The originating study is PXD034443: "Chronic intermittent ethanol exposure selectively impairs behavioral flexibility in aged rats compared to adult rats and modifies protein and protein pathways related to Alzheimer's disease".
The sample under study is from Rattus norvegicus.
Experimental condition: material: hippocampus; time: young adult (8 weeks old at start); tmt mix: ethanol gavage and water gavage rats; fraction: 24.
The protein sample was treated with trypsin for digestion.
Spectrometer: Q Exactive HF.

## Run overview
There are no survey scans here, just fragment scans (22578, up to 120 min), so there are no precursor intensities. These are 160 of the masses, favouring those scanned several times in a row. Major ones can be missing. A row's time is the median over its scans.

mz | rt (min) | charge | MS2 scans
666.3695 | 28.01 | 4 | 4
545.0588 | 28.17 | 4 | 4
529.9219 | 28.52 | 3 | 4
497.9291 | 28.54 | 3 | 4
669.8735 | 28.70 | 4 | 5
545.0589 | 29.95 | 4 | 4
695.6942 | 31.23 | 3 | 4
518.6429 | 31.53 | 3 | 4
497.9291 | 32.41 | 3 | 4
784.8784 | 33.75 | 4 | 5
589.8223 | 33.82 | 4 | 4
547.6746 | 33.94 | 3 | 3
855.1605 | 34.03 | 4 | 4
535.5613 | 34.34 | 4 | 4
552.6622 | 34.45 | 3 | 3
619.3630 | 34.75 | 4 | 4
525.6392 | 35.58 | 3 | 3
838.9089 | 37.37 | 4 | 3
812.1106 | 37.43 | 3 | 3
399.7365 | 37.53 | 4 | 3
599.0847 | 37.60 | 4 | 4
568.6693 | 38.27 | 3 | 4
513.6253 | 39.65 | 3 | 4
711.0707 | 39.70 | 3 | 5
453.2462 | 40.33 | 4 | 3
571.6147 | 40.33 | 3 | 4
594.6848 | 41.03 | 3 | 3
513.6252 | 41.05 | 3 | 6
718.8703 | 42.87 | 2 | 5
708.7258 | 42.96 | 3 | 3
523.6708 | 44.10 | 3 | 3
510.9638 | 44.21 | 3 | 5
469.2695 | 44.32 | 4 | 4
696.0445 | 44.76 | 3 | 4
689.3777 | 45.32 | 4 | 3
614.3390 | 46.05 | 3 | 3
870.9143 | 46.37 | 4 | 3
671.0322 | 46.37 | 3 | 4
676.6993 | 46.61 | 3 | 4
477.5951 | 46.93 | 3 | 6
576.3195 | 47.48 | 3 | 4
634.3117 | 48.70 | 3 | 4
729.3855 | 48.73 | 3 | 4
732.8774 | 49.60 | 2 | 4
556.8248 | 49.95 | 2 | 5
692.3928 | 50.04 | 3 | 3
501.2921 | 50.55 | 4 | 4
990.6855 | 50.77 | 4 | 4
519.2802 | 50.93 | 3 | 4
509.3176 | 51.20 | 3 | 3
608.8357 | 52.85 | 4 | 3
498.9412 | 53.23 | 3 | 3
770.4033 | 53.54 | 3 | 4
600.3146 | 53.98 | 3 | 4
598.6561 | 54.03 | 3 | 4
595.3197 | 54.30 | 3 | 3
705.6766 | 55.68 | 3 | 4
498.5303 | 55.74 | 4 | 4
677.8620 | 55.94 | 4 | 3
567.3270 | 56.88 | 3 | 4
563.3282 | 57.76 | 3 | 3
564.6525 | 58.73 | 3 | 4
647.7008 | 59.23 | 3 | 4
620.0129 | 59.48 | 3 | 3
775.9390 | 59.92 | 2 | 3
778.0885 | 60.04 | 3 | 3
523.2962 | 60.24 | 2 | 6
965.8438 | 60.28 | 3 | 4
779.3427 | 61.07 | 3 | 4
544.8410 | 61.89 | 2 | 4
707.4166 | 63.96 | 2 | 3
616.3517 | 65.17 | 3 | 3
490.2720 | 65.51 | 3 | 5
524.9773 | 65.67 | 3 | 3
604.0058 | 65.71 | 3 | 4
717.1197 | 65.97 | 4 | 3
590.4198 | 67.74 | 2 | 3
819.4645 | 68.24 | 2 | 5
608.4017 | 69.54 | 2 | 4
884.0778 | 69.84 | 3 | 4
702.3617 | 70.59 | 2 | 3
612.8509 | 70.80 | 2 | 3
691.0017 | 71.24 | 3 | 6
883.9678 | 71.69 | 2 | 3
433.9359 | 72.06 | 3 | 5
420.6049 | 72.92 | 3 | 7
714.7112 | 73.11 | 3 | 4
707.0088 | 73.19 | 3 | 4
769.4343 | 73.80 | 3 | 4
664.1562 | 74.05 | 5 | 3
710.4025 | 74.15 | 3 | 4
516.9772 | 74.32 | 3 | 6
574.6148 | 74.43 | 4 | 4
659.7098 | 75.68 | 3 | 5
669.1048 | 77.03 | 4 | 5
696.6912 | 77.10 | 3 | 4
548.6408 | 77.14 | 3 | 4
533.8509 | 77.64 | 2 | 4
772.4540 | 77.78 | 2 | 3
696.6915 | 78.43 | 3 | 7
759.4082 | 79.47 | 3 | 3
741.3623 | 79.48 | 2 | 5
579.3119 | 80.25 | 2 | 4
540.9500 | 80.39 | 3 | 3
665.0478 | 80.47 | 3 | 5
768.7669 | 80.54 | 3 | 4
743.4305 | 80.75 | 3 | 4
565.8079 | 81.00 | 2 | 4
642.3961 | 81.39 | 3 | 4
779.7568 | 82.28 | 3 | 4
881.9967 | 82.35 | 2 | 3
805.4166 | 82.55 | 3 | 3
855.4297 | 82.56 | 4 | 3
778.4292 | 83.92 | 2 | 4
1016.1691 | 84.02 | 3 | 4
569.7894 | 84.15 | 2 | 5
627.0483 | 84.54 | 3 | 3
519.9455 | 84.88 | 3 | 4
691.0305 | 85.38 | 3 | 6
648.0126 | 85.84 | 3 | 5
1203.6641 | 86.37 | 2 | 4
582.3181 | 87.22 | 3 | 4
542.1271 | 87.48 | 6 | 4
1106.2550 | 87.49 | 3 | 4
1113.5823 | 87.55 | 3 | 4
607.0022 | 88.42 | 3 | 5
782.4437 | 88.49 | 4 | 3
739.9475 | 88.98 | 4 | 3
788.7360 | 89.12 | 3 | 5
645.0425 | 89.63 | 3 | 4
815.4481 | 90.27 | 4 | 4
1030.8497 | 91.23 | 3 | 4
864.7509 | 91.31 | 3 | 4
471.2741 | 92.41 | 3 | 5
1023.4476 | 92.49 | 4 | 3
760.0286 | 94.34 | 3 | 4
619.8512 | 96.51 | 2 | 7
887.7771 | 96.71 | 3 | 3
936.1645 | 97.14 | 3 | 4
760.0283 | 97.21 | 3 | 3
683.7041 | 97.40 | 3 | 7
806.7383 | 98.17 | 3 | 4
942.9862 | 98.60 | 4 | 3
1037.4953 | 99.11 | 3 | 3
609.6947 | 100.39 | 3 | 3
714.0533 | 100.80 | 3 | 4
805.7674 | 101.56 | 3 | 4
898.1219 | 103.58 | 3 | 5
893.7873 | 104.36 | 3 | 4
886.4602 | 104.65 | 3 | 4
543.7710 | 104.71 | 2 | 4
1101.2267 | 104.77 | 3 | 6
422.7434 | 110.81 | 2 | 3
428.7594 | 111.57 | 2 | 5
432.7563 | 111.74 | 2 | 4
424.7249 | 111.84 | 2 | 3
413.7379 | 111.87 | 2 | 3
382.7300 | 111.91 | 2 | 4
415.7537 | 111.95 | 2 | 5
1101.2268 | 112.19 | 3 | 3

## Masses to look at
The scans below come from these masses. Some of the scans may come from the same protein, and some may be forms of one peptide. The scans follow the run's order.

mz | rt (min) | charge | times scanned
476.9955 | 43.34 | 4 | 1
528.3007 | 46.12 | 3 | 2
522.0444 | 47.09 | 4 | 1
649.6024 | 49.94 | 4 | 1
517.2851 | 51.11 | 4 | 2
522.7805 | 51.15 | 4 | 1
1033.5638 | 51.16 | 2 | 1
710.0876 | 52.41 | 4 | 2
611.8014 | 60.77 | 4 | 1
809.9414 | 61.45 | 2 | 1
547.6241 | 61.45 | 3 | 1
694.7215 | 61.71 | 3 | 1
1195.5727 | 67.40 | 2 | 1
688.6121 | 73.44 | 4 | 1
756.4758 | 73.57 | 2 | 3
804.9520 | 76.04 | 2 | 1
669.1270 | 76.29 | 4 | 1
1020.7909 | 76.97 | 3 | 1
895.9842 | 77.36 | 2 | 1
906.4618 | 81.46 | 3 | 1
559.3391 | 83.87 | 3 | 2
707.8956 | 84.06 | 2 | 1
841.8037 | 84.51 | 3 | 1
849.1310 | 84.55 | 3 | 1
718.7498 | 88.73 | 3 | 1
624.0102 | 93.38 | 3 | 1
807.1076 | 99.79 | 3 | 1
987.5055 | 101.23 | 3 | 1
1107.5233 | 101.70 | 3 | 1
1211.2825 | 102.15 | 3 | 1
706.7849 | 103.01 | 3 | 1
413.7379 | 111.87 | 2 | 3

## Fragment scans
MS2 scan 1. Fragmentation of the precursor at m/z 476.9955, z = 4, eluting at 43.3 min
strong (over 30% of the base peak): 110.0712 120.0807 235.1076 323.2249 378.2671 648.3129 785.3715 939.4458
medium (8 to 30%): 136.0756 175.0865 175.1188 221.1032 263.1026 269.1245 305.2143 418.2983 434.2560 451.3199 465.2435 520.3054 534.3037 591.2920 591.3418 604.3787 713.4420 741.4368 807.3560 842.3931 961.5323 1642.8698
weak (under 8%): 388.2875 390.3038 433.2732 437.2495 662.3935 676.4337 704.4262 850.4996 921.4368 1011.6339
Top candidate: [+304.2071]-DFANTIPGHGGIMDR
Match confidence: fairly confident, 90%
Peak identities: 175.1188 [y1] | 591.2920 [y5] | 648.3129 [y6] | 785.3715 [y7] | 842.3931 [y8] | 939.4458 [y9] | 921.4368 [y9-H2O] | 110.0712 [imm(H)] | 120.0807 [imm(F)] | 305.2143 [cleaved tag]

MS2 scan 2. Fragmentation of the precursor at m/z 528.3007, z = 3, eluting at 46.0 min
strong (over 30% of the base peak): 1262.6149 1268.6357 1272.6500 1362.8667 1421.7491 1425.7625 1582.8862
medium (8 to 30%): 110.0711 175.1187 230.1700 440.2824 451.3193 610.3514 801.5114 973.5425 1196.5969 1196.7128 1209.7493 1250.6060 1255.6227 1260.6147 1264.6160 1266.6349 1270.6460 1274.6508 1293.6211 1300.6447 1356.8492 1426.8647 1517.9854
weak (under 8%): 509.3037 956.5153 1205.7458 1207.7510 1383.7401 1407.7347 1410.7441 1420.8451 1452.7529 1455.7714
Top candidate: no reliable match

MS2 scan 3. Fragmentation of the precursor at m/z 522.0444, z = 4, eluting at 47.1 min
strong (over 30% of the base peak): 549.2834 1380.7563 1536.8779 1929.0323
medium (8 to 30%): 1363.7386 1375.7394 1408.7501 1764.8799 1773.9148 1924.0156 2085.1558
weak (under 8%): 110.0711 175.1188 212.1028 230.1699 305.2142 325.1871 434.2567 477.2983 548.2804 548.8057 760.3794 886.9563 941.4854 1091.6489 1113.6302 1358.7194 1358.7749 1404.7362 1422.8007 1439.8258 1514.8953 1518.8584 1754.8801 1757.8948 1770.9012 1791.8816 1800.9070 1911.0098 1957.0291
Top candidate: not identified

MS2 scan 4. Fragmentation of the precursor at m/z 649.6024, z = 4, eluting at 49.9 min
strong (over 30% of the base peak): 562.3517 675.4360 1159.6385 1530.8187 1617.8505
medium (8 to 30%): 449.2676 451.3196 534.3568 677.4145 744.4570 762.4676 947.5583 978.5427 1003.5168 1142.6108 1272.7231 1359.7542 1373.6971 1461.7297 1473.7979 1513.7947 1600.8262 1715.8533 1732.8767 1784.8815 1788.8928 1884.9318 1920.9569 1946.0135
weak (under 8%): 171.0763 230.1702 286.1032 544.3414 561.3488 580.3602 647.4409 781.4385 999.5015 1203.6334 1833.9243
Top candidate: [+304.2071]-GSLISTDSGNSLPDRNPEK[+304.2071]
Match confidence: confident, 99%
Peak identities: 451.3196 [y1] | 580.3602 [y2] | 677.4145 [y3] | 947.5583 [y5] | 1159.6385 [y7] | 1272.7231 [y8] | 1359.7542 [y9] | 1473.7979 [y10] | 1530.8187 [y11] | 1617.8505 [y12] | 1732.8767 [y13] | 1833.9243 [y14] | 1920.9569 [y15] | 449.2676 [b2] | 562.3517 [b3] | 675.4360 [b4] | 762.4676 [b5] | 978.5427 [b7] | 1142.6108 [y7-NH3] | 1513.7947 [y11-NH3] | 1600.8262 [y12-NH3] | 1715.8533 [y13-NH3] | 544.3414 [b3-H2O] | 744.4570 [b5-H2O] | 534.3568 [a3] | 647.4409 [a4]

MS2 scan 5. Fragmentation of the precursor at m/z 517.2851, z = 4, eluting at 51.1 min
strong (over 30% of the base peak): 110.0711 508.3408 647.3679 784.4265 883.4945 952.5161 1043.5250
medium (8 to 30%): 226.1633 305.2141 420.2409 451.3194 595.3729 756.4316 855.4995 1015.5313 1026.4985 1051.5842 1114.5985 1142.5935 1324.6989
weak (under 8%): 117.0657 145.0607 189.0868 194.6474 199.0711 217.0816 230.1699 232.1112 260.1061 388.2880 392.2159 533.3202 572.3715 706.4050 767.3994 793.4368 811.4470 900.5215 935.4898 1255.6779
Top candidate: [+304.2071]-DLNHVC[+57.0215]VISESGK[+304.2071]
Match confidence: confident, 99%
Peak identities: 451.3194 [y1] | 226.1633 [y1(2+)] | 508.3408 [y2] | 595.3729 [y3] | 811.4470 [y5] | 767.3994 [y11(2+)] | 420.2409 [b1] | 533.3202 [b2] | 647.3679 [b3] | 784.4265 [b4] | 883.4945 [b5] | 1043.5250 [b6] | 1142.5935 [b7] | 1255.6779 [b8] | 706.4050 [y4-H2O] | 793.4368 [y5-H2O] | 1026.4985 [b6-NH3] | 1324.6989 [b9-H2O] | 756.4316 [a4] | 855.4995 [a5] | 1015.5313 [a6] | 1114.5985 [a7] | 117.0657 [int. SG-CO] | 145.0607 [int. SG] | 189.0868 [int. SE-CO] | 199.0711 [int. SE-H2O] | 217.0816 [int. SE] | 232.1112 [int. VC[+57.0215]-CO] | 260.1061 [int. VC[+57.0215]] | 110.0711 [imm(H)] | 305.2141 [cleaved tag]

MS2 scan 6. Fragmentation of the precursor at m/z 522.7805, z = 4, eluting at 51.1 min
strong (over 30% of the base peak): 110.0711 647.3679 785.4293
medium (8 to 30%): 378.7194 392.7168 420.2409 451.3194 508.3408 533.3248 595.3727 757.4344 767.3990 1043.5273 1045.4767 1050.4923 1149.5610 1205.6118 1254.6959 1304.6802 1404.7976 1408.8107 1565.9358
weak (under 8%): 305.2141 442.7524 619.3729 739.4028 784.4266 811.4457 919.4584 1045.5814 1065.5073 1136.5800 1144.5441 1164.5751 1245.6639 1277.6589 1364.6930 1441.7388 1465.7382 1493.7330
Top candidate: unidentified

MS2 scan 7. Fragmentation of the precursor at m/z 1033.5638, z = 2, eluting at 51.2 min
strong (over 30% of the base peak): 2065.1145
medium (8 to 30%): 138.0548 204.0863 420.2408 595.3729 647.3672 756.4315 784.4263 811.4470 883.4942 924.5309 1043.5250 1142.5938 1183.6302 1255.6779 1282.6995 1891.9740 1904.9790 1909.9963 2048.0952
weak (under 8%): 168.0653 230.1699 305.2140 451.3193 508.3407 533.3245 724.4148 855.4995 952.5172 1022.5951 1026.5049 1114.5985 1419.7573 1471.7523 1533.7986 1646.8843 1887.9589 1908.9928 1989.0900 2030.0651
Same neutral mass as scan 5, at another charge and at about the same time. The peaks in common include scan 5's b5, b6, b7, b8, y1, y2, y3 and y5.
Top candidate: [+304.2071]-DLNHVC[+57.0215]VISESGK[+304.2071]
Match confidence: confident, 99%
Peak identities: 451.3193 [y1] | 508.3407 [y2] | 595.3729 [y3] | 724.4148 [y4] | 811.4470 [y5] | 924.5309 [y6] | 1183.6302 [y8] | 1282.6995 [y9] | 1419.7573 [y10] | 1533.7986 [y11] | 1646.8843 [y12] | 420.2408 [b1] | 533.3245 [b2] | 647.3672 [b3] | 784.4263 [b4] | 883.4942 [b5] | 1043.5250 [b6] | 1142.5938 [b7] | 1255.6779 [b8] | 1471.7523 [b10] | 1026.5049 [b6-NH3] | 756.4315 [a4] | 855.4995 [a5] | 1114.5985 [a7] | 305.2140 [cleaved tag]

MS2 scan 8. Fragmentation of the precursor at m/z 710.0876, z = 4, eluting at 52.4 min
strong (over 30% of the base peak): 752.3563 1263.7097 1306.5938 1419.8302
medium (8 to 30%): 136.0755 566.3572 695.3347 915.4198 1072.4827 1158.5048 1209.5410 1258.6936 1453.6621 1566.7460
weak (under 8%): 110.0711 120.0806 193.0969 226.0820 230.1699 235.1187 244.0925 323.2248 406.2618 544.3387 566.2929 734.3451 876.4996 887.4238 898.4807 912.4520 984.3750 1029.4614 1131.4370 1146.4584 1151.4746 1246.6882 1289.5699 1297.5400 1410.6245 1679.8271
Top candidate: unidentified

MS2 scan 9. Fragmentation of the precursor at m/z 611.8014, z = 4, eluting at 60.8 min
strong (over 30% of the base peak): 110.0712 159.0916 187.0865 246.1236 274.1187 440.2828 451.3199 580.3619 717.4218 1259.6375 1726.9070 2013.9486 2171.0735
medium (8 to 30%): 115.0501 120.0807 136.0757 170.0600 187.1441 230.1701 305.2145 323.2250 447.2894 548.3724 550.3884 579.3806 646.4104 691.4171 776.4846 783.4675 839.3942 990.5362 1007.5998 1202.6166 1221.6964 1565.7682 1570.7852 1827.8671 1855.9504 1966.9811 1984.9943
Top candidate: [+304.2071]-SWWEEYGPDC[+57.0215]LHEK[+304.2071]
Match confidence: fairly confident, 90%
Peak identities: 451.3199 [y1] | 580.3619 [y2] | 717.4218 [y3] | 990.5362 [y5] | 1202.6166 [y7] | 1259.6375 [y8] | 110.0712 [imm(H)] | 136.0757 [imm(Y)] | 159.0916 [imm(W)] | 305.2145 [cleaved tag]

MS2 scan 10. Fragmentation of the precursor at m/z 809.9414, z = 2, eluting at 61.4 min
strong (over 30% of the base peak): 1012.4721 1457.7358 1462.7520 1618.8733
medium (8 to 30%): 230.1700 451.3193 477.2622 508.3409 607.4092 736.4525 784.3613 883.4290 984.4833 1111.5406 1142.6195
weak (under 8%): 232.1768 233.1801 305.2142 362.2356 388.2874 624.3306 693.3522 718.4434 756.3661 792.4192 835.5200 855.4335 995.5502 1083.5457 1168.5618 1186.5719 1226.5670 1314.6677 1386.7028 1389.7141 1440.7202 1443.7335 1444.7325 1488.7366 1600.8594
Top candidate: [+304.2071]-GDFC[+57.0215]VEVGK[+304.2071]
Match confidence: confident, 99%
Peak identities: 451.3193 [y1] | 508.3409 [y2] | 607.4092 [y3] | 736.4525 [y4] | 835.5200 [y5] | 995.5502 [y6] | 1142.6195 [y7] | 362.2356 [b1] | 477.2622 [b2] | 624.3306 [b3] | 784.3613 [b4] | 883.4290 [b5] | 1012.4721 [b6] | 1111.5406 [b7] | 1168.5618 [b8] | 718.4434 [y4-H2O] | 756.3661 [a4] | 855.4335 [a5] | 984.4833 [a6] | 1083.5457 [a7] | 1618.8733 [precursor] | 305.2142 [cleaved tag]

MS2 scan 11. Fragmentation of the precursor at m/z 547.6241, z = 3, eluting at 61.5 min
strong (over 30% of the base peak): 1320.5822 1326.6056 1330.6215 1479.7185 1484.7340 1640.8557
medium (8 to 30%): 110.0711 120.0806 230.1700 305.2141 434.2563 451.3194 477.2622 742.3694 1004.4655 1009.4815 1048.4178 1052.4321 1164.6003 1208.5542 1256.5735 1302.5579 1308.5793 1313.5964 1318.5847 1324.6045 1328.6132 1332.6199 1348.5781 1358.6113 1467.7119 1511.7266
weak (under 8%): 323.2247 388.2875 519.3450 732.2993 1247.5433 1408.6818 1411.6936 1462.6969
Top candidate: no confident match

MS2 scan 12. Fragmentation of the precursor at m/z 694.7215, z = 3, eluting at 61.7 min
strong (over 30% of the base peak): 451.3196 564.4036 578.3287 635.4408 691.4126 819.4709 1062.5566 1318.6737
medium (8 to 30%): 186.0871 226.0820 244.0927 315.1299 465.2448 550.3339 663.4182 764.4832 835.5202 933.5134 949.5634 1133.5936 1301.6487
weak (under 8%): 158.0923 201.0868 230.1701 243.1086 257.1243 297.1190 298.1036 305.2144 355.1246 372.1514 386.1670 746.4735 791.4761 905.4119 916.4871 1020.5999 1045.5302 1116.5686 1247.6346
Top candidate: [+304.2071]-C[+57.0215]IIQNEANAEALK[+304.2071]
Match confidence: confident, 99%
Peak identities: 451.3196 [y1] | 564.4036 [y2] | 635.4408 [y3] | 764.4832 [y4] | 835.5202 [y5] | 949.5634 [y6] | 1020.5999 [y7] | 465.2448 [b1] | 578.3287 [b2] | 691.4126 [b3] | 819.4709 [b4] | 933.5134 [b5] | 1062.5566 [b6] | 1133.5936 [b7] | 1247.6346 [b8] | 1318.6737 [b9] | 746.4735 [y4-H2O] | 916.4871 [b5-NH3] | 1045.5302 [b6-NH3] | 1116.5686 [b7-NH3] | 1301.6487 [b9-NH3] | 550.3339 [a2] | 663.4182 [a3] | 791.4761 [a4] | 158.0923 [int. AN-CO] | 186.0871 [int. AN] | 201.0868 [int. EA] | 226.0820 [int. NE-H2O] | 243.1086 [int. QN] | 244.0927 [int. NE] | 257.1243 [int. ANA] | 297.1190 [int. NEA-H2O] | 315.1299 [int. NEA] | 372.1514 [int. QNE] | 386.1670 [int. EANA] | 305.2144 [cleaved tag]

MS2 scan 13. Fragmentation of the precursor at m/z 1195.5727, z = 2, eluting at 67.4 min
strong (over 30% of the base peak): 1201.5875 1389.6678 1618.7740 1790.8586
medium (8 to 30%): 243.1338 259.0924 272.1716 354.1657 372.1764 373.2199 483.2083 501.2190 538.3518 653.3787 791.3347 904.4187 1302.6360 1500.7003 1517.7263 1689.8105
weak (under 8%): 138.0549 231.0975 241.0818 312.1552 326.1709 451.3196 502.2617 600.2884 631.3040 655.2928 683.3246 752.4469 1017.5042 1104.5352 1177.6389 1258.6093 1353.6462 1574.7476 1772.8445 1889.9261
Top candidate: EEIEVTATQSTPSLLC[+57.0215]EETPR
Match confidence: confident, 99%
Peak identities: 272.1716 [y2] | 373.2199 [y3] | 502.2617 [y4] | 631.3040 [y5] | 791.3347 [y6] | 904.4187 [y7] | 1017.5042 [y8] | 1104.5352 [y9] | 1201.5875 [y10] | 1302.6360 [y11] | 1389.6678 [y12] | 1517.7263 [y13] | 1618.7740 [y14] | 1689.8105 [y15] | 1790.8586 [y16] | 1889.9261 [y17] | 259.0924 [b2] | 372.1764 [b3] | 501.2190 [b4] | 600.2884 [b5] | 1500.7003 [y13-NH3] | 1772.8445 [y16-H2O] | 241.0818 [b2-H2O] | 354.1657 [b3-H2O] | 483.2083 [b4-H2O] | 683.3246 [b6-H2O] | 231.0975 [a2] | 243.1338 [int. EI]

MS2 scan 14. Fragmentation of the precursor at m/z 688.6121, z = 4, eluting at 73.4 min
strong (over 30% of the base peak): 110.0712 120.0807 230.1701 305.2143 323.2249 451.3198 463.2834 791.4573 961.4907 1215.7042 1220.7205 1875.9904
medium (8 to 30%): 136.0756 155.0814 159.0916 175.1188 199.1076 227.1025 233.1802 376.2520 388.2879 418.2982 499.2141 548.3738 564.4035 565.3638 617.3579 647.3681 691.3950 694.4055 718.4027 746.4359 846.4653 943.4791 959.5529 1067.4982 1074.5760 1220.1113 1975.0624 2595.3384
Top candidate: [+304.2071]-ASPGTQDLPGIQTGMMAPENK[+304.2071]
Match confidence: confident, 99%
Peak identities: 451.3198 [y1] | 565.3638 [y2] | 694.4055 [y3] | 791.4573 [y4] | 376.2520 [b1] | 463.2834 [b2] | 617.3579 [b4] | 718.4027 [b5] | 846.4653 [b6] | 961.4907 [b7] | 1074.5760 [b8] | 943.4791 [b7-H2O] | 499.2141 [int. PGTQD] | 305.2143 [cleaved tag]

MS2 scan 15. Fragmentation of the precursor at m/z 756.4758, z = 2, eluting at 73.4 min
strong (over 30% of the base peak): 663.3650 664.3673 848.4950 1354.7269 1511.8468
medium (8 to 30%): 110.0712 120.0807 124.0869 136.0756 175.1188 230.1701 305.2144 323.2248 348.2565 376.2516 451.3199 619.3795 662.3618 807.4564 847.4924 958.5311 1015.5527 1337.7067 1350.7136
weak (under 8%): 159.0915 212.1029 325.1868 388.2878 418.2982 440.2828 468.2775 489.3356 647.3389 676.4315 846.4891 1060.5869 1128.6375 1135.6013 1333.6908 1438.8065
Top candidate: [+304.2071]-LIGFTPGAK[+304.2071]
Match confidence: fairly confident, 90%
Peak identities: 451.3199 [y1] | 676.4315 [y4] | 418.2982 [b1] | 120.0807 [imm(F)] | 305.2144 [cleaved tag]

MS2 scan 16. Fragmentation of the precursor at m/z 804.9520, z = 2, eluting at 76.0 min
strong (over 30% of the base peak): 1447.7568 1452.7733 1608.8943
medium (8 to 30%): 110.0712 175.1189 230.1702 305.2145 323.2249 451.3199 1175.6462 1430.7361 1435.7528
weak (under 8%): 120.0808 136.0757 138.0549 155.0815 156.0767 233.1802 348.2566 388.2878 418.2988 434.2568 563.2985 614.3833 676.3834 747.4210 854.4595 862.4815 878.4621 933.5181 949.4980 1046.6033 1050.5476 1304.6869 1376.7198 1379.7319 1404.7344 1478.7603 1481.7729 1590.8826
Top candidate: [+304.2071]-EEIAMATVTALR
Match confidence: confident, 99%
Peak identities: 175.1189 [y1] | 862.4815 [y8] | 933.5181 [y9] | 1046.6033 [y10] | 1175.6462 [y11] | 434.2568 [b1] | 563.2985 [b2] | 676.3834 [b3] | 747.4210 [b4] | 878.4621 [b5] | 949.4980 [b6] | 1050.5476 [b7] | 1608.8943 [precursor] | 305.2145 [cleaved tag]

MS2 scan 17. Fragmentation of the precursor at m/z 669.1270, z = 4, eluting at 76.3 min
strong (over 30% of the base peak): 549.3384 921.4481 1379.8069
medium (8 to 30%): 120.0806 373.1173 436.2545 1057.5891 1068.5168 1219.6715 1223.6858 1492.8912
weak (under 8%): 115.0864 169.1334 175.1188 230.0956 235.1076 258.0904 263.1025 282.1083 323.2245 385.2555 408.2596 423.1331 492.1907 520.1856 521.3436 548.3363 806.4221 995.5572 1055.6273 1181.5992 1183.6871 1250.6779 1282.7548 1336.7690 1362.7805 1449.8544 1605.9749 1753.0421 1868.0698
Top candidate: not identified

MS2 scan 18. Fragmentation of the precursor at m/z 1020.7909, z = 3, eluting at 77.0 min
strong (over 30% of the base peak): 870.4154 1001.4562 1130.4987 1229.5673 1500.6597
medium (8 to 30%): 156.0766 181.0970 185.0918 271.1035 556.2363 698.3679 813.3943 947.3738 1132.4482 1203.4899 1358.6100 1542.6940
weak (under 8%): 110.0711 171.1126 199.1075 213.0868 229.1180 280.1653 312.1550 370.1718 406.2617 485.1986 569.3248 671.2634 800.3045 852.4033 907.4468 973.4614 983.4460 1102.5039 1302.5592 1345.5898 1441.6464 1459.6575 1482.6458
Top candidate: [+304.2071]-TYEDGMEVETTPTVAGQFEDADVDH
Match confidence: confident, 99%
Peak identities: 156.0766 [y1] | 271.1035 [y2] | 370.1718 [y3] | 485.1986 [y4] | 556.2363 [y5] | 671.2634 [y6] | 800.3045 [y7] | 947.3738 [y8] | 1132.4482 [y10] | 1203.4899 [y11] | 1302.5592 [y12] | 1500.6597 [y14] | 406.2617 [b1] | 569.3248 [b2] | 698.3679 [b3] | 813.3943 [b4] | 870.4154 [b5] | 1001.4562 [b6] | 1130.4987 [b7] | 1229.5673 [b8] | 1358.6100 [b9] | 1459.6575 [b10] | 1482.6458 [y14-H2O] | 852.4033 [b5-H2O] | 983.4460 [b6-H2O] | 1441.6464 [b10-H2O] | 1542.6940 [b11-H2O] | 973.4614 [a6] | 1102.5039 [a7] | 171.1126 [int. VA] | 181.0970 [int. TP-H2O] | 199.1075 [int. TP] | 229.1180 [int. EV] | 110.0711 [imm(H)]

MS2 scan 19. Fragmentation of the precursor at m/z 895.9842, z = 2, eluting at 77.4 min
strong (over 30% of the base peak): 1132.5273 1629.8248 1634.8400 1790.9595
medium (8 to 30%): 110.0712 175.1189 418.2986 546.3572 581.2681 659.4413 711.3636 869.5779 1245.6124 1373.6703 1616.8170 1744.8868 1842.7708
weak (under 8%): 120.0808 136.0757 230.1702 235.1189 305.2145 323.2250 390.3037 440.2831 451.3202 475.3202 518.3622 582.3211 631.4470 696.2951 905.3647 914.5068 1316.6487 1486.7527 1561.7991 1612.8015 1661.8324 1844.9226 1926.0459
Top candidate: [+304.2071]-LGALPLPEDNYER
Match confidence: confident, 99%
Peak identities: 175.1189 [y1] | 581.2681 [y4] | 696.2951 [y5] | 1132.5273 [y9] | 1245.6124 [y10] | 1316.6487 [y11] | 1373.6703 [y12] | 418.2986 [b1] | 475.3202 [b2] | 546.3572 [b3] | 659.4413 [b4] | 869.5779 [b6] | 905.3647 [y7-NH3] | 390.3037 [a1] | 518.3622 [a3] | 631.4470 [a4] | 1790.9595 [precursor] | 136.0757 [imm(Y)] | 305.2145 [cleaved tag]

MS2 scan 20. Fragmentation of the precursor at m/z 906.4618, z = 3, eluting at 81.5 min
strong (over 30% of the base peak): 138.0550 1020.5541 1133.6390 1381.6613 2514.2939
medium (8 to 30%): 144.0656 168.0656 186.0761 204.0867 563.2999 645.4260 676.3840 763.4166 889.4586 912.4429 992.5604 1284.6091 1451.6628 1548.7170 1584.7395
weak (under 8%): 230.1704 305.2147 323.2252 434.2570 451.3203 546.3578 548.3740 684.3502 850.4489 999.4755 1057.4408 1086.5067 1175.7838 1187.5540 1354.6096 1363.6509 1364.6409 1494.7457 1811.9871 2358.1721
Top candidate: [+304.2071]-EELSSGLLPPTSSPMPSPMPR plus O-linked sugar of composition HexNAc1 (+203.079 Da), site not determined
Match confidence: fairly confident, 90%
Peak identities: 684.3502 [y6] | 912.4429 [y8] | 999.4755 [y9] | 1086.5067 [y10] | 1187.5540 [y11] | 1284.6091 [y12] | 1381.6613 [y13] | 1494.7457 [y14] | 434.2570 [b1] | 563.2999 [b2] | 676.3840 [b3] | 763.4166 [b4] | 850.4489 [b5] | 1020.5541 [b7] | 1133.6390 [b8] | 1363.6509 [y13-H2O] | 1364.6409 [y13-NH3] | 889.4586 [b6-H2O] | 992.5604 [a7] | 138.0550 [HexNAc fragment oxonium] | 144.0656 [HexNAc fragment oxonium] | 168.0656 [HexNAc-2H2O oxonium] | 186.0761 [HexNAc-H2O oxonium] | 204.0867 [HexNAc oxonium] | 2514.2939 [Y0] | 305.2147 [cleaved tag]

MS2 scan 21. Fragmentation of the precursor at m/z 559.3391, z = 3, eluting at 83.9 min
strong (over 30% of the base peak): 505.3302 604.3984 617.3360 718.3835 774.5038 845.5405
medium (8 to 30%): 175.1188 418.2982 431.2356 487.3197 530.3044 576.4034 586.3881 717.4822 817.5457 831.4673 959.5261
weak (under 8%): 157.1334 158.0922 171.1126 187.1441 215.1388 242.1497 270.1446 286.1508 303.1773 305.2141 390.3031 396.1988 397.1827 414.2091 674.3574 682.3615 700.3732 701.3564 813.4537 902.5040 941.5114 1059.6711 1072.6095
Top candidate: [+304.2071]-LSVLGAITSVQQR
Match confidence: confident, 99%
Peak identities: 175.1188 [y1] | 303.1773 [y2] | 431.2356 [y3] | 530.3044 [y4] | 617.3360 [y5] | 718.3835 [y6] | 831.4673 [y7] | 902.5040 [y8] | 959.5261 [y9] | 1072.6095 [y10] | 418.2982 [b1] | 505.3302 [b2] | 604.3984 [b3] | 717.4822 [b4] | 774.5038 [b5] | 845.5405 [b6] | 1059.6711 [b8] | 158.0922 [y1-NH3] | 286.1508 [y2-NH3] | 414.2091 [y3-NH3] | 700.3732 [y6-H2O] | 701.3564 [y6-NH3] | 813.4537 [y7-H2O] | 941.5114 [y9-H2O] | 487.3197 [b2-H2O] | 586.3881 [b3-H2O] | 390.3031 [a1] | 576.4034 [a3] | 817.5457 [a6] | 171.1126 [int. LG] | 187.1441 [int. IT-CO] | 215.1388 [int. IT] | 242.1497 [int. LGA] | 305.2141 [cleaved tag]

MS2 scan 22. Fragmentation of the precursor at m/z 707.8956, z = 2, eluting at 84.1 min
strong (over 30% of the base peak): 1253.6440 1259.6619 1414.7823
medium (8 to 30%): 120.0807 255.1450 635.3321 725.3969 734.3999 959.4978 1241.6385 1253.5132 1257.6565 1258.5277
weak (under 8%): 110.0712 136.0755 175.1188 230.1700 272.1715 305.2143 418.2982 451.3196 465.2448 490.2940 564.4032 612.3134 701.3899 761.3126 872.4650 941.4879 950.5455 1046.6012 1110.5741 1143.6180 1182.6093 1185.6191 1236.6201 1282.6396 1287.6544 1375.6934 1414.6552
Top candidate: [+304.2071]-C[+57.0215]FLFSIAPR
Match confidence: confident, 99%
Peak identities: 175.1188 [y1] | 272.1715 [y2] | 950.5455 [y8] | 465.2448 [b1] | 612.3134 [b2] | 725.3969 [b3] | 872.4650 [b4] | 959.4978 [b5] | 1143.6180 [b7] | 255.1450 [y2-NH3] | 941.4879 [b5-H2O] | 1414.7823 [precursor] | 120.0807 [imm(F)] | 305.2143 [cleaved tag]

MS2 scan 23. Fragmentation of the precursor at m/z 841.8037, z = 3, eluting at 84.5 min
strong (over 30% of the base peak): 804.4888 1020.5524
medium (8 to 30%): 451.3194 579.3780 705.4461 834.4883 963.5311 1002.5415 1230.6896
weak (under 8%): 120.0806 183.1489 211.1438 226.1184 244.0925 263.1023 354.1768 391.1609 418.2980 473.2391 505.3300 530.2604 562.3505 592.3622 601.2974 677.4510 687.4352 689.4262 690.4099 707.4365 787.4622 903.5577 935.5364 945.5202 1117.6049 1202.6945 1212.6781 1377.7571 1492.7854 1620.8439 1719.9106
Top candidate: [+304.2071]-LSSIEEGPLFDQVPQQK[+304.2071]
Match confidence: confident, 99%
Peak identities: 451.3194 [y1] | 579.3780 [y2] | 707.4365 [y3] | 804.4888 [y4] | 903.5577 [y5] | 418.2980 [b1] | 505.3300 [b2] | 592.3622 [b3] | 705.4461 [b4] | 834.4883 [b5] | 963.5311 [b6] | 1020.5524 [b7] | 1117.6049 [b8] | 1230.6896 [b9] | 1377.7571 [b10] | 1492.7854 [b11] | 1620.8439 [b12] | 1719.9106 [b13] | 562.3505 [y2-NH3] | 689.4262 [y3-H2O] | 690.4099 [y3-NH3] | 787.4622 [y4-NH3] | 687.4352 [b4-H2O] | 945.5202 [b6-H2O] | 1002.5415 [b7-H2O] | 1212.6781 [b9-H2O] | 677.4510 [a4] | 935.5364 [a6] | 1202.6945 [a9] | 183.1489 [int. PL-CO] | 211.1438 [int. PL] | 226.1184 [int. PQ] | 244.0925 [int. DQ] | 263.1023 [int. FD] | 354.1768 [int. PQQ] | 391.1609 [int. FDQ] | 473.2391 [int. PLFD] | 601.2974 [int. PLFDQ] | 120.0806 [imm(F)]

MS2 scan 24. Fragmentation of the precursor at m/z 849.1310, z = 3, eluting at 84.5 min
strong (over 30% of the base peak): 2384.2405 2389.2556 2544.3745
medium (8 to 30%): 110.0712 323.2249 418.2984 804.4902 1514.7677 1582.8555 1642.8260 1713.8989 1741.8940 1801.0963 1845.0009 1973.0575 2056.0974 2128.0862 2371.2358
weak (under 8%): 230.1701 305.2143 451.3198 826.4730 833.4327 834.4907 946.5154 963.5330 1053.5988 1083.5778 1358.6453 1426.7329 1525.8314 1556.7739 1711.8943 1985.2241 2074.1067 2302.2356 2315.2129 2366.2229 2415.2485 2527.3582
Against scan 23, the neutral mass is about 21.98 Da heavier. Recurring here: that scan's b1, b5, b6, y1 and y4. Shifted by that mass: scan 23's b11 to 1514.7677, b12 to 1642.8260, b13 to 1741.8940.
Top candidate: [+304.2071]-LSSIEEGPLFDQVPQQK[+304.2071] with a sodium ion in place of a proton (+21.982 Da); the site is not settled
Match confidence: fairly confident, 90%
Peak identities: 451.3198 [y1] | 804.4902 [y4] | 1525.8314 [y10] | 1582.8555 [y11] | 1711.8943 [y12] | 2128.0862 [y16] | 418.2984 [b1] | 834.4907 [b5] | 963.5330 [b6] | 1514.7677 [b11] | 1642.8260 [b12] | 1741.8940 [b13] | 1713.8989 [a13] | 305.2143 [cleaved tag]

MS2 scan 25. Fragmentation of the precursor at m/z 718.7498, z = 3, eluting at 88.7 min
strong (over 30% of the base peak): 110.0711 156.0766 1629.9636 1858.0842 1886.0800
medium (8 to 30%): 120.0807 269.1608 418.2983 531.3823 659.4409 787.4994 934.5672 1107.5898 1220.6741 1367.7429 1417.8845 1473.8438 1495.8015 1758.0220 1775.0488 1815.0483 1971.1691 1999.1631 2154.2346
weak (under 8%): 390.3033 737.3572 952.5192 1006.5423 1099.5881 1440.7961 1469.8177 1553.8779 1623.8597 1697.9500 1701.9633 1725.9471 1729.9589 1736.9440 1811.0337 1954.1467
Top candidate: [+304.2071]-LIQQFLTLRPDQQLH
Match confidence: confident, 99%
Peak identities: 156.0766 [y1] | 269.1608 [y2] | 737.3572 [y6] | 1006.5423 [y8] | 1107.5898 [y9] | 1220.6741 [y10] | 1367.7429 [y11] | 1495.8015 [y12] | 1623.8597 [y13] | 1736.9440 [y14] | 418.2983 [b1] | 531.3823 [b2] | 659.4409 [b3] | 787.4994 [b4] | 934.5672 [b5] | 1417.8845 [b9] | 1629.9636 [b11] | 1758.0220 [b12] | 1886.0800 [b13] | 1999.1631 [b14] | 390.3033 [a1] | 1858.0842 [a13] | 1971.1691 [a14] | 2154.2346 [precursor] | 110.0711 [imm(H)] | 120.0807 [imm(F)]

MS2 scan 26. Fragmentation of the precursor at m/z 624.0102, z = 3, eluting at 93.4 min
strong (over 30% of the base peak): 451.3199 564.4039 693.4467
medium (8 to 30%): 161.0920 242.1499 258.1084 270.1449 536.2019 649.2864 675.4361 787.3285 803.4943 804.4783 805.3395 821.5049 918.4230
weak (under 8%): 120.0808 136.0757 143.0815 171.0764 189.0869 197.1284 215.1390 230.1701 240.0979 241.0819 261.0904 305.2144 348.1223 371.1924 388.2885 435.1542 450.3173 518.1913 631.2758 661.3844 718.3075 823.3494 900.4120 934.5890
Top candidate: TSSMEISSILQELK[+304.2071]
Match confidence: confident, 99%
Peak identities: 451.3199 [y1] | 564.4039 [y2] | 693.4467 [y3] | 821.5049 [y4] | 934.5890 [y5] | 189.0869 [b2] | 536.2019 [b5] | 649.2864 [b6] | 823.3494 [b8] | 675.4361 [y3-H2O] | 803.4943 [y4-H2O] | 804.4783 [y4-NH3] | 171.0764 [b2-H2O] | 258.1084 [b3-H2O] | 518.1913 [b5-H2O] | 631.2758 [b6-H2O] | 718.3075 [b7-H2O] | 805.3395 [b8-H2O] | 918.4230 [b9-H2O] | 161.0920 [a2] | 242.1499 [int. LQ] | 261.0904 [int. ME] | 348.1223 [int. SME] | 371.1924 [int. LQE] | 435.1542 [int. SSME] | 305.2144 [cleaved tag]

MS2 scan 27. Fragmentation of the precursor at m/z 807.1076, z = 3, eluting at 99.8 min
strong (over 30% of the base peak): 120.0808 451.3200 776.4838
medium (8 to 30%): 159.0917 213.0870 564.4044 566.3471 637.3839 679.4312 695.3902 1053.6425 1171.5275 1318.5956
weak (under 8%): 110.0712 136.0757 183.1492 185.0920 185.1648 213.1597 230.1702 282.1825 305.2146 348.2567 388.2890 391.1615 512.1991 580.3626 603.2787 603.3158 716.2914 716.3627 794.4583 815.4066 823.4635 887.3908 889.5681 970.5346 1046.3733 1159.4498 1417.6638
Top candidate: IVFENPDPSDGFVLIPDLK[+304.2071]
Match confidence: confident, 99%
Peak identities: 451.3200 [y1] | 564.4044 [y2] | 679.4312 [y3] | 776.4838 [y4] | 889.5681 [y5] | 213.1597 [b2] | 603.3158 [b5] | 1171.5275 [b11] | 1318.5956 [b12] | 1417.6638 [b13] | 794.4583 [y12-NH3(2+)] | 185.1648 [a2] | 185.0920 [int. PS] | 213.0870 [int. PD] | 391.1615 [int. FEN] | 512.1991 [int. PDPSD] | 603.2787 [int. PSDGFV] | 120.0808 [imm(F)] | 305.2146 [cleaved tag]

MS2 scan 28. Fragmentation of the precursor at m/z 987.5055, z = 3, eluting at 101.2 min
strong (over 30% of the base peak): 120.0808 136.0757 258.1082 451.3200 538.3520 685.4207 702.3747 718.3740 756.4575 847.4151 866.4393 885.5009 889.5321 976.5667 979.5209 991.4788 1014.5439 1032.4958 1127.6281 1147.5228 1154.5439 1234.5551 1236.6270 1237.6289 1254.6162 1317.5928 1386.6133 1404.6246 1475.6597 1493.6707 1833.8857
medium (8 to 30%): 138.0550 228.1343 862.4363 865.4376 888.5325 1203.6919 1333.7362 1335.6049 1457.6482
Top candidate: [+304.2071]-SYYEANDSTSAINIIEEAFSK[+304.2071]
Match confidence: confident, 99%
Peak identities: 451.3200 [y1] | 538.3520 [y2] | 685.4207 [y3] | 756.4575 [y4] | 885.5009 [y5] | 1014.5439 [y6] | 1127.6281 [y7] | 718.3740 [b3] | 847.4151 [b4] | 1032.4958 [b6] | 1147.5228 [b7] | 1234.5551 [b8] | 1335.6049 [b9] | 1493.6707 [b11] | 1833.8857 [b14] | 1317.5928 [b9-H2O] | 1404.6246 [b10-H2O] | 1475.6597 [b11-H2O] | 228.1343 [int. IN] | 120.0808 [imm(F)] | 136.0757 [imm(Y)]

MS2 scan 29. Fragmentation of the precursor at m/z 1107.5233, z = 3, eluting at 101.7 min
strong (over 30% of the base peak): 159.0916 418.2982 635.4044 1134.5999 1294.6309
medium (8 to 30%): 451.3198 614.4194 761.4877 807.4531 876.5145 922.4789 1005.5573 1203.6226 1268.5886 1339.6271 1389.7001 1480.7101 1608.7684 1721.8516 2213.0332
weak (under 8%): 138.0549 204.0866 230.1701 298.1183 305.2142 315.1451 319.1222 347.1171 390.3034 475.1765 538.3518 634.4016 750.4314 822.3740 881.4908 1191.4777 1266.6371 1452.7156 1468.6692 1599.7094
Top candidate: [+304.2071]-LPVFDEEC[+57.0215]WQLMEAC[+57.0215]WDGDPSK[+304.2071]
Match confidence: confident, 99%
Peak identities: 451.3198 [y1] | 538.3518 [y2] | 635.4044 [y3] | 750.4314 [y4] | 807.4531 [y5] | 922.4789 [y6] | 1268.5886 [y8] | 1339.6271 [y9] | 1468.6692 [y10] | 1599.7094 [y11] | 418.2982 [b1] | 614.4194 [b3] | 761.4877 [b4] | 876.5145 [b5] | 1005.5573 [b6] | 1134.5999 [b7] | 1294.6309 [b8] | 1480.7101 [b9] | 1608.7684 [b10] | 1721.8516 [b11] | 390.3034 [a1] | 1266.6371 [a8] | 1452.7156 [a9] | 315.1451 [int. WQ] | 319.1222 [int. C[+57.0215]W-CO] | 347.1171 [int. C[+57.0215]W] | 475.1765 [int. C[+57.0215]WQ] | 159.0916 [imm(W)] | 305.2142 [cleaved tag]

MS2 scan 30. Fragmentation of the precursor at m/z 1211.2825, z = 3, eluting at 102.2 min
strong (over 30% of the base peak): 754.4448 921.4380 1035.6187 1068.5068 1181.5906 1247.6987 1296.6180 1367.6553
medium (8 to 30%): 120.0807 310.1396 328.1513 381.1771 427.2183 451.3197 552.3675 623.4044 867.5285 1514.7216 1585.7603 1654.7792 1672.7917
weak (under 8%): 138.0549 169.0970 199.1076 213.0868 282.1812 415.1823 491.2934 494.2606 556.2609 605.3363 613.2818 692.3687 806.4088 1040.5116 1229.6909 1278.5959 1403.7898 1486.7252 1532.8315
Top candidate: [+304.2071]-WNSNDFIDAFASPTEVEGVPDPAIMATK[+304.2071] selected as M+1
Match confidence: confident, 99%
Peak identities: 451.3197 [y1] | 552.3675 [y2] | 623.4044 [y3] | 754.4448 [y4] | 867.5285 [y5] | 1035.6187 [y7] | 1247.6987 [y9] | 1403.7898 [y11] | 1532.8315 [y12] | 491.2934 [b1] | 605.3363 [b2] | 692.3687 [b3] | 806.4088 [b4] | 921.4380 [b5] | 1068.5068 [b6] | 1181.5906 [b7] | 1296.6180 [b8] | 1367.6553 [b9] | 1514.7216 [b10] | 1585.7603 [b11] | 1672.7917 [b12] | 1229.6909 [y9-H2O] | 1278.5959 [b8-H2O] | 1654.7792 [b12-H2O] | 1040.5116 [a6] | 1486.7252 [a10] | 169.0970 [int. PA] | 199.1076 [int. PT] | 213.0868 [int. PD] | 282.1812 [int. PAI] | 310.1396 [int. PDP] | 328.1513 [int. PTE] | 381.1771 [int. PDPA] | 415.1823 [int. SPTE] | 427.2183 [int. PTEV] | 494.2606 [int. PDPAI] | 556.2609 [int. PTEVE] | 613.2818 [int. PTEVEG] | 120.0807 [imm(F)]

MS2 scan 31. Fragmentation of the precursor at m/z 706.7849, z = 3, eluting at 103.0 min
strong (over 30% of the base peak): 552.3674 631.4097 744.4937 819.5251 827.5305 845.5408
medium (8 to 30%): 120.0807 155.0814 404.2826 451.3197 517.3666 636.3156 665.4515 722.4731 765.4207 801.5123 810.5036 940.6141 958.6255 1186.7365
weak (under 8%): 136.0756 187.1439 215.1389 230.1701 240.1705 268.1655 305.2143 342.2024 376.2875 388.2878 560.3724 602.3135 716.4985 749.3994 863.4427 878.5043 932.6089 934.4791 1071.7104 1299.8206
Top candidate: [+304.2071]-VLNLTLIDLPGITK[+304.2071]
Match confidence: confident, 99%
Peak identities: 451.3197 [y1] | 552.3674 [y2] | 665.4515 [y3] | 722.4731 [y4] | 819.5251 [y5] | 932.6089 [y6] | 404.2826 [b1] | 517.3666 [b2] | 631.4097 [b3] | 744.4937 [b4] | 845.5408 [b5] | 958.6255 [b6] | 1071.7104 [b7] | 1186.7365 [b8] | 1299.8206 [b9] | 801.5123 [y5-H2O] | 827.5305 [b5-H2O] | 940.6141 [b6-H2O] | 376.2875 [a1] | 716.4985 [a4] | 155.0814 [int. PG] | 187.1439 [int. LT-CO] | 215.1389 [int. LT] | 268.1655 [int. LPG] | 342.2024 [int. LID] | 305.2143 [cleaved tag]

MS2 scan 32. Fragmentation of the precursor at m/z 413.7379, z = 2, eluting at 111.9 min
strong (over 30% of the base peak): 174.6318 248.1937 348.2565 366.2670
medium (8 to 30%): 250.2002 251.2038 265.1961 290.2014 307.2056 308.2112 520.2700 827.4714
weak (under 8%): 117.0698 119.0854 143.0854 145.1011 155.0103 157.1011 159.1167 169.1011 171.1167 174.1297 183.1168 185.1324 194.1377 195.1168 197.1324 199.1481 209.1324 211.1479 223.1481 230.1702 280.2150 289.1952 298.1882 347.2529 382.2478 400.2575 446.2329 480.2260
Top candidate: unknown

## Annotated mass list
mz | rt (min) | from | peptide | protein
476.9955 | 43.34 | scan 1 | [+304.2071]-DFANTIPGHGGIMDR | Cds2 (or a close relative)
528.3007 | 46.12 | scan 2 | unlabelled | -
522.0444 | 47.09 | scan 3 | unlabelled | -
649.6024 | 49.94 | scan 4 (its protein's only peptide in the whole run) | [+304.2071]-GSLISTDSGNSLPDRNPEK[+304.2071] | Dock9 (rests on one peptide)
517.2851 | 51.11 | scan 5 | [+304.2071]-DLNHVC[+57.0215]VISESGK[+304.2071] | Hprt1
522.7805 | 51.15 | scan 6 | unlabelled | -
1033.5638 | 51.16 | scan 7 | [+304.2071]-DLNHVC[+57.0215]VISESGK[+304.2071] | Hprt1
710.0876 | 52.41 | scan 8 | unlabelled | -
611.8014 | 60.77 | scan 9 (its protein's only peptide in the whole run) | [+304.2071]-SWWEEYGPDC[+57.0215]LHEK[+304.2071] | Nkain4 (rests on one peptide)
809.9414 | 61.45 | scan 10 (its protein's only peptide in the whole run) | [+304.2071]-GDFC[+57.0215]VEVGK[+304.2071] | Nme3 (rests on one peptide)
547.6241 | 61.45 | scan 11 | unlabelled | -
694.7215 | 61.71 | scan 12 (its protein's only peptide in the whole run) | [+304.2071]-C[+57.0215]IIQNEANAEALK[+304.2071] | Rell2 (rests on one peptide)
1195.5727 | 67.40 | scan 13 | EEIEVTATQSTPSLLC[+57.0215]EETPR | Map4
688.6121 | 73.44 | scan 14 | [+304.2071]-ASPGTQDLPGIQTGMMAPENK[+304.2071] | Cep170
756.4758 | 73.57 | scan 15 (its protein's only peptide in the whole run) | [+304.2071]-LIGFTPGAK[+304.2071] | Tmem94 (rests on one peptide)
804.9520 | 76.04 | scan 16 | [+304.2071]-EEIAMATVTALR | Aldoa (or a close relative)
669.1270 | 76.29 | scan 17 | unlabelled | -
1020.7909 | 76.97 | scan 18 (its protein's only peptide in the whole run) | [+304.2071]-TYEDGMEVETTPTVAGQFEDADVDH | Clns1a (rests on one peptide)
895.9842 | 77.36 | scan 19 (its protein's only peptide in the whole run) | [+304.2071]-LGALPLPEDNYER | Pcdh7 (rests on one peptide)
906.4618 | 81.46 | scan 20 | [+304.2071]-EELSSGLLPPTSSPMPSPMPR plus O-linked sugar of composition HexNAc1 (+203.079 Da), site not determined | Map4
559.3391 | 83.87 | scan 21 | [+304.2071]-LSVLGAITSVQQR | Etf1
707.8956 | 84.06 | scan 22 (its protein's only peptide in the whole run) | [+304.2071]-C[+57.0215]FLFSIAPR | Meak7 (rests on one peptide)
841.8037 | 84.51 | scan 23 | [+304.2071]-LSSIEEGPLFDQVPQQK[+304.2071] | Map4
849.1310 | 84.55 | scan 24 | [+304.2071]-LSSIEEGPLFDQVPQQK[+304.2071], carrying a sodium ion in place of a proton (+21.982 Da) at an undetermined site | Map4
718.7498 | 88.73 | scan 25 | [+304.2071]-LIQQFLTLRPDQQLH | Cds2
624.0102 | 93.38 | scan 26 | TSSMEISSILQELK[+304.2071] | Cep170
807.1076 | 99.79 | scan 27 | IVFENPDPSDGFVLIPDLK[+304.2071] | Dcps
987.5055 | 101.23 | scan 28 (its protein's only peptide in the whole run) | [+304.2071]-SYYEANDSTSAINIIEEAFSK[+304.2071] | Gtf3c3 (rests on one peptide)
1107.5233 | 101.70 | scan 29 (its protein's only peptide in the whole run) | [+304.2071]-LPVFDEEC[+57.0215]WQLMEAC[+57.0215]WDGDPSK[+304.2071] | Dstyk (rests on one peptide)
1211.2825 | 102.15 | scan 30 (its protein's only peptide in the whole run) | [+304.2071]-WNSNDFIDAFASPTEVEGVPDPAIMATK[+304.2071] selected as M+1 | Pitpnm1 (rests on one peptide)
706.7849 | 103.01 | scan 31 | [+304.2071]-VLNLTLIDLPGITK[+304.2071] | Dnm3 (or a close relative)
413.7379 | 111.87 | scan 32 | unlabelled | -

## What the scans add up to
- Scans 1 and 25: 2 peptides of Phosphatidate cytidylyltransferase 2 (Cds2, Q91XU8). These scans cover residues 366-380 and 407-421 of its 443 residues. 1 of the peptides could also come from a close relative.
- Scans 13, 20, 23 and 24: 3 peptides of Microtubule-associated protein (Map4, A0A8I5ZRQ1). These scans cover residues 280-296, 328-348 and 469-489 of its 904 residues.
- Scans 14 and 26: 2 peptides of Centrosomal protein 170 (Cep170, A0A0G2K315). These scans cover residues 311-331 and 1530-1543 of its 1650 residues.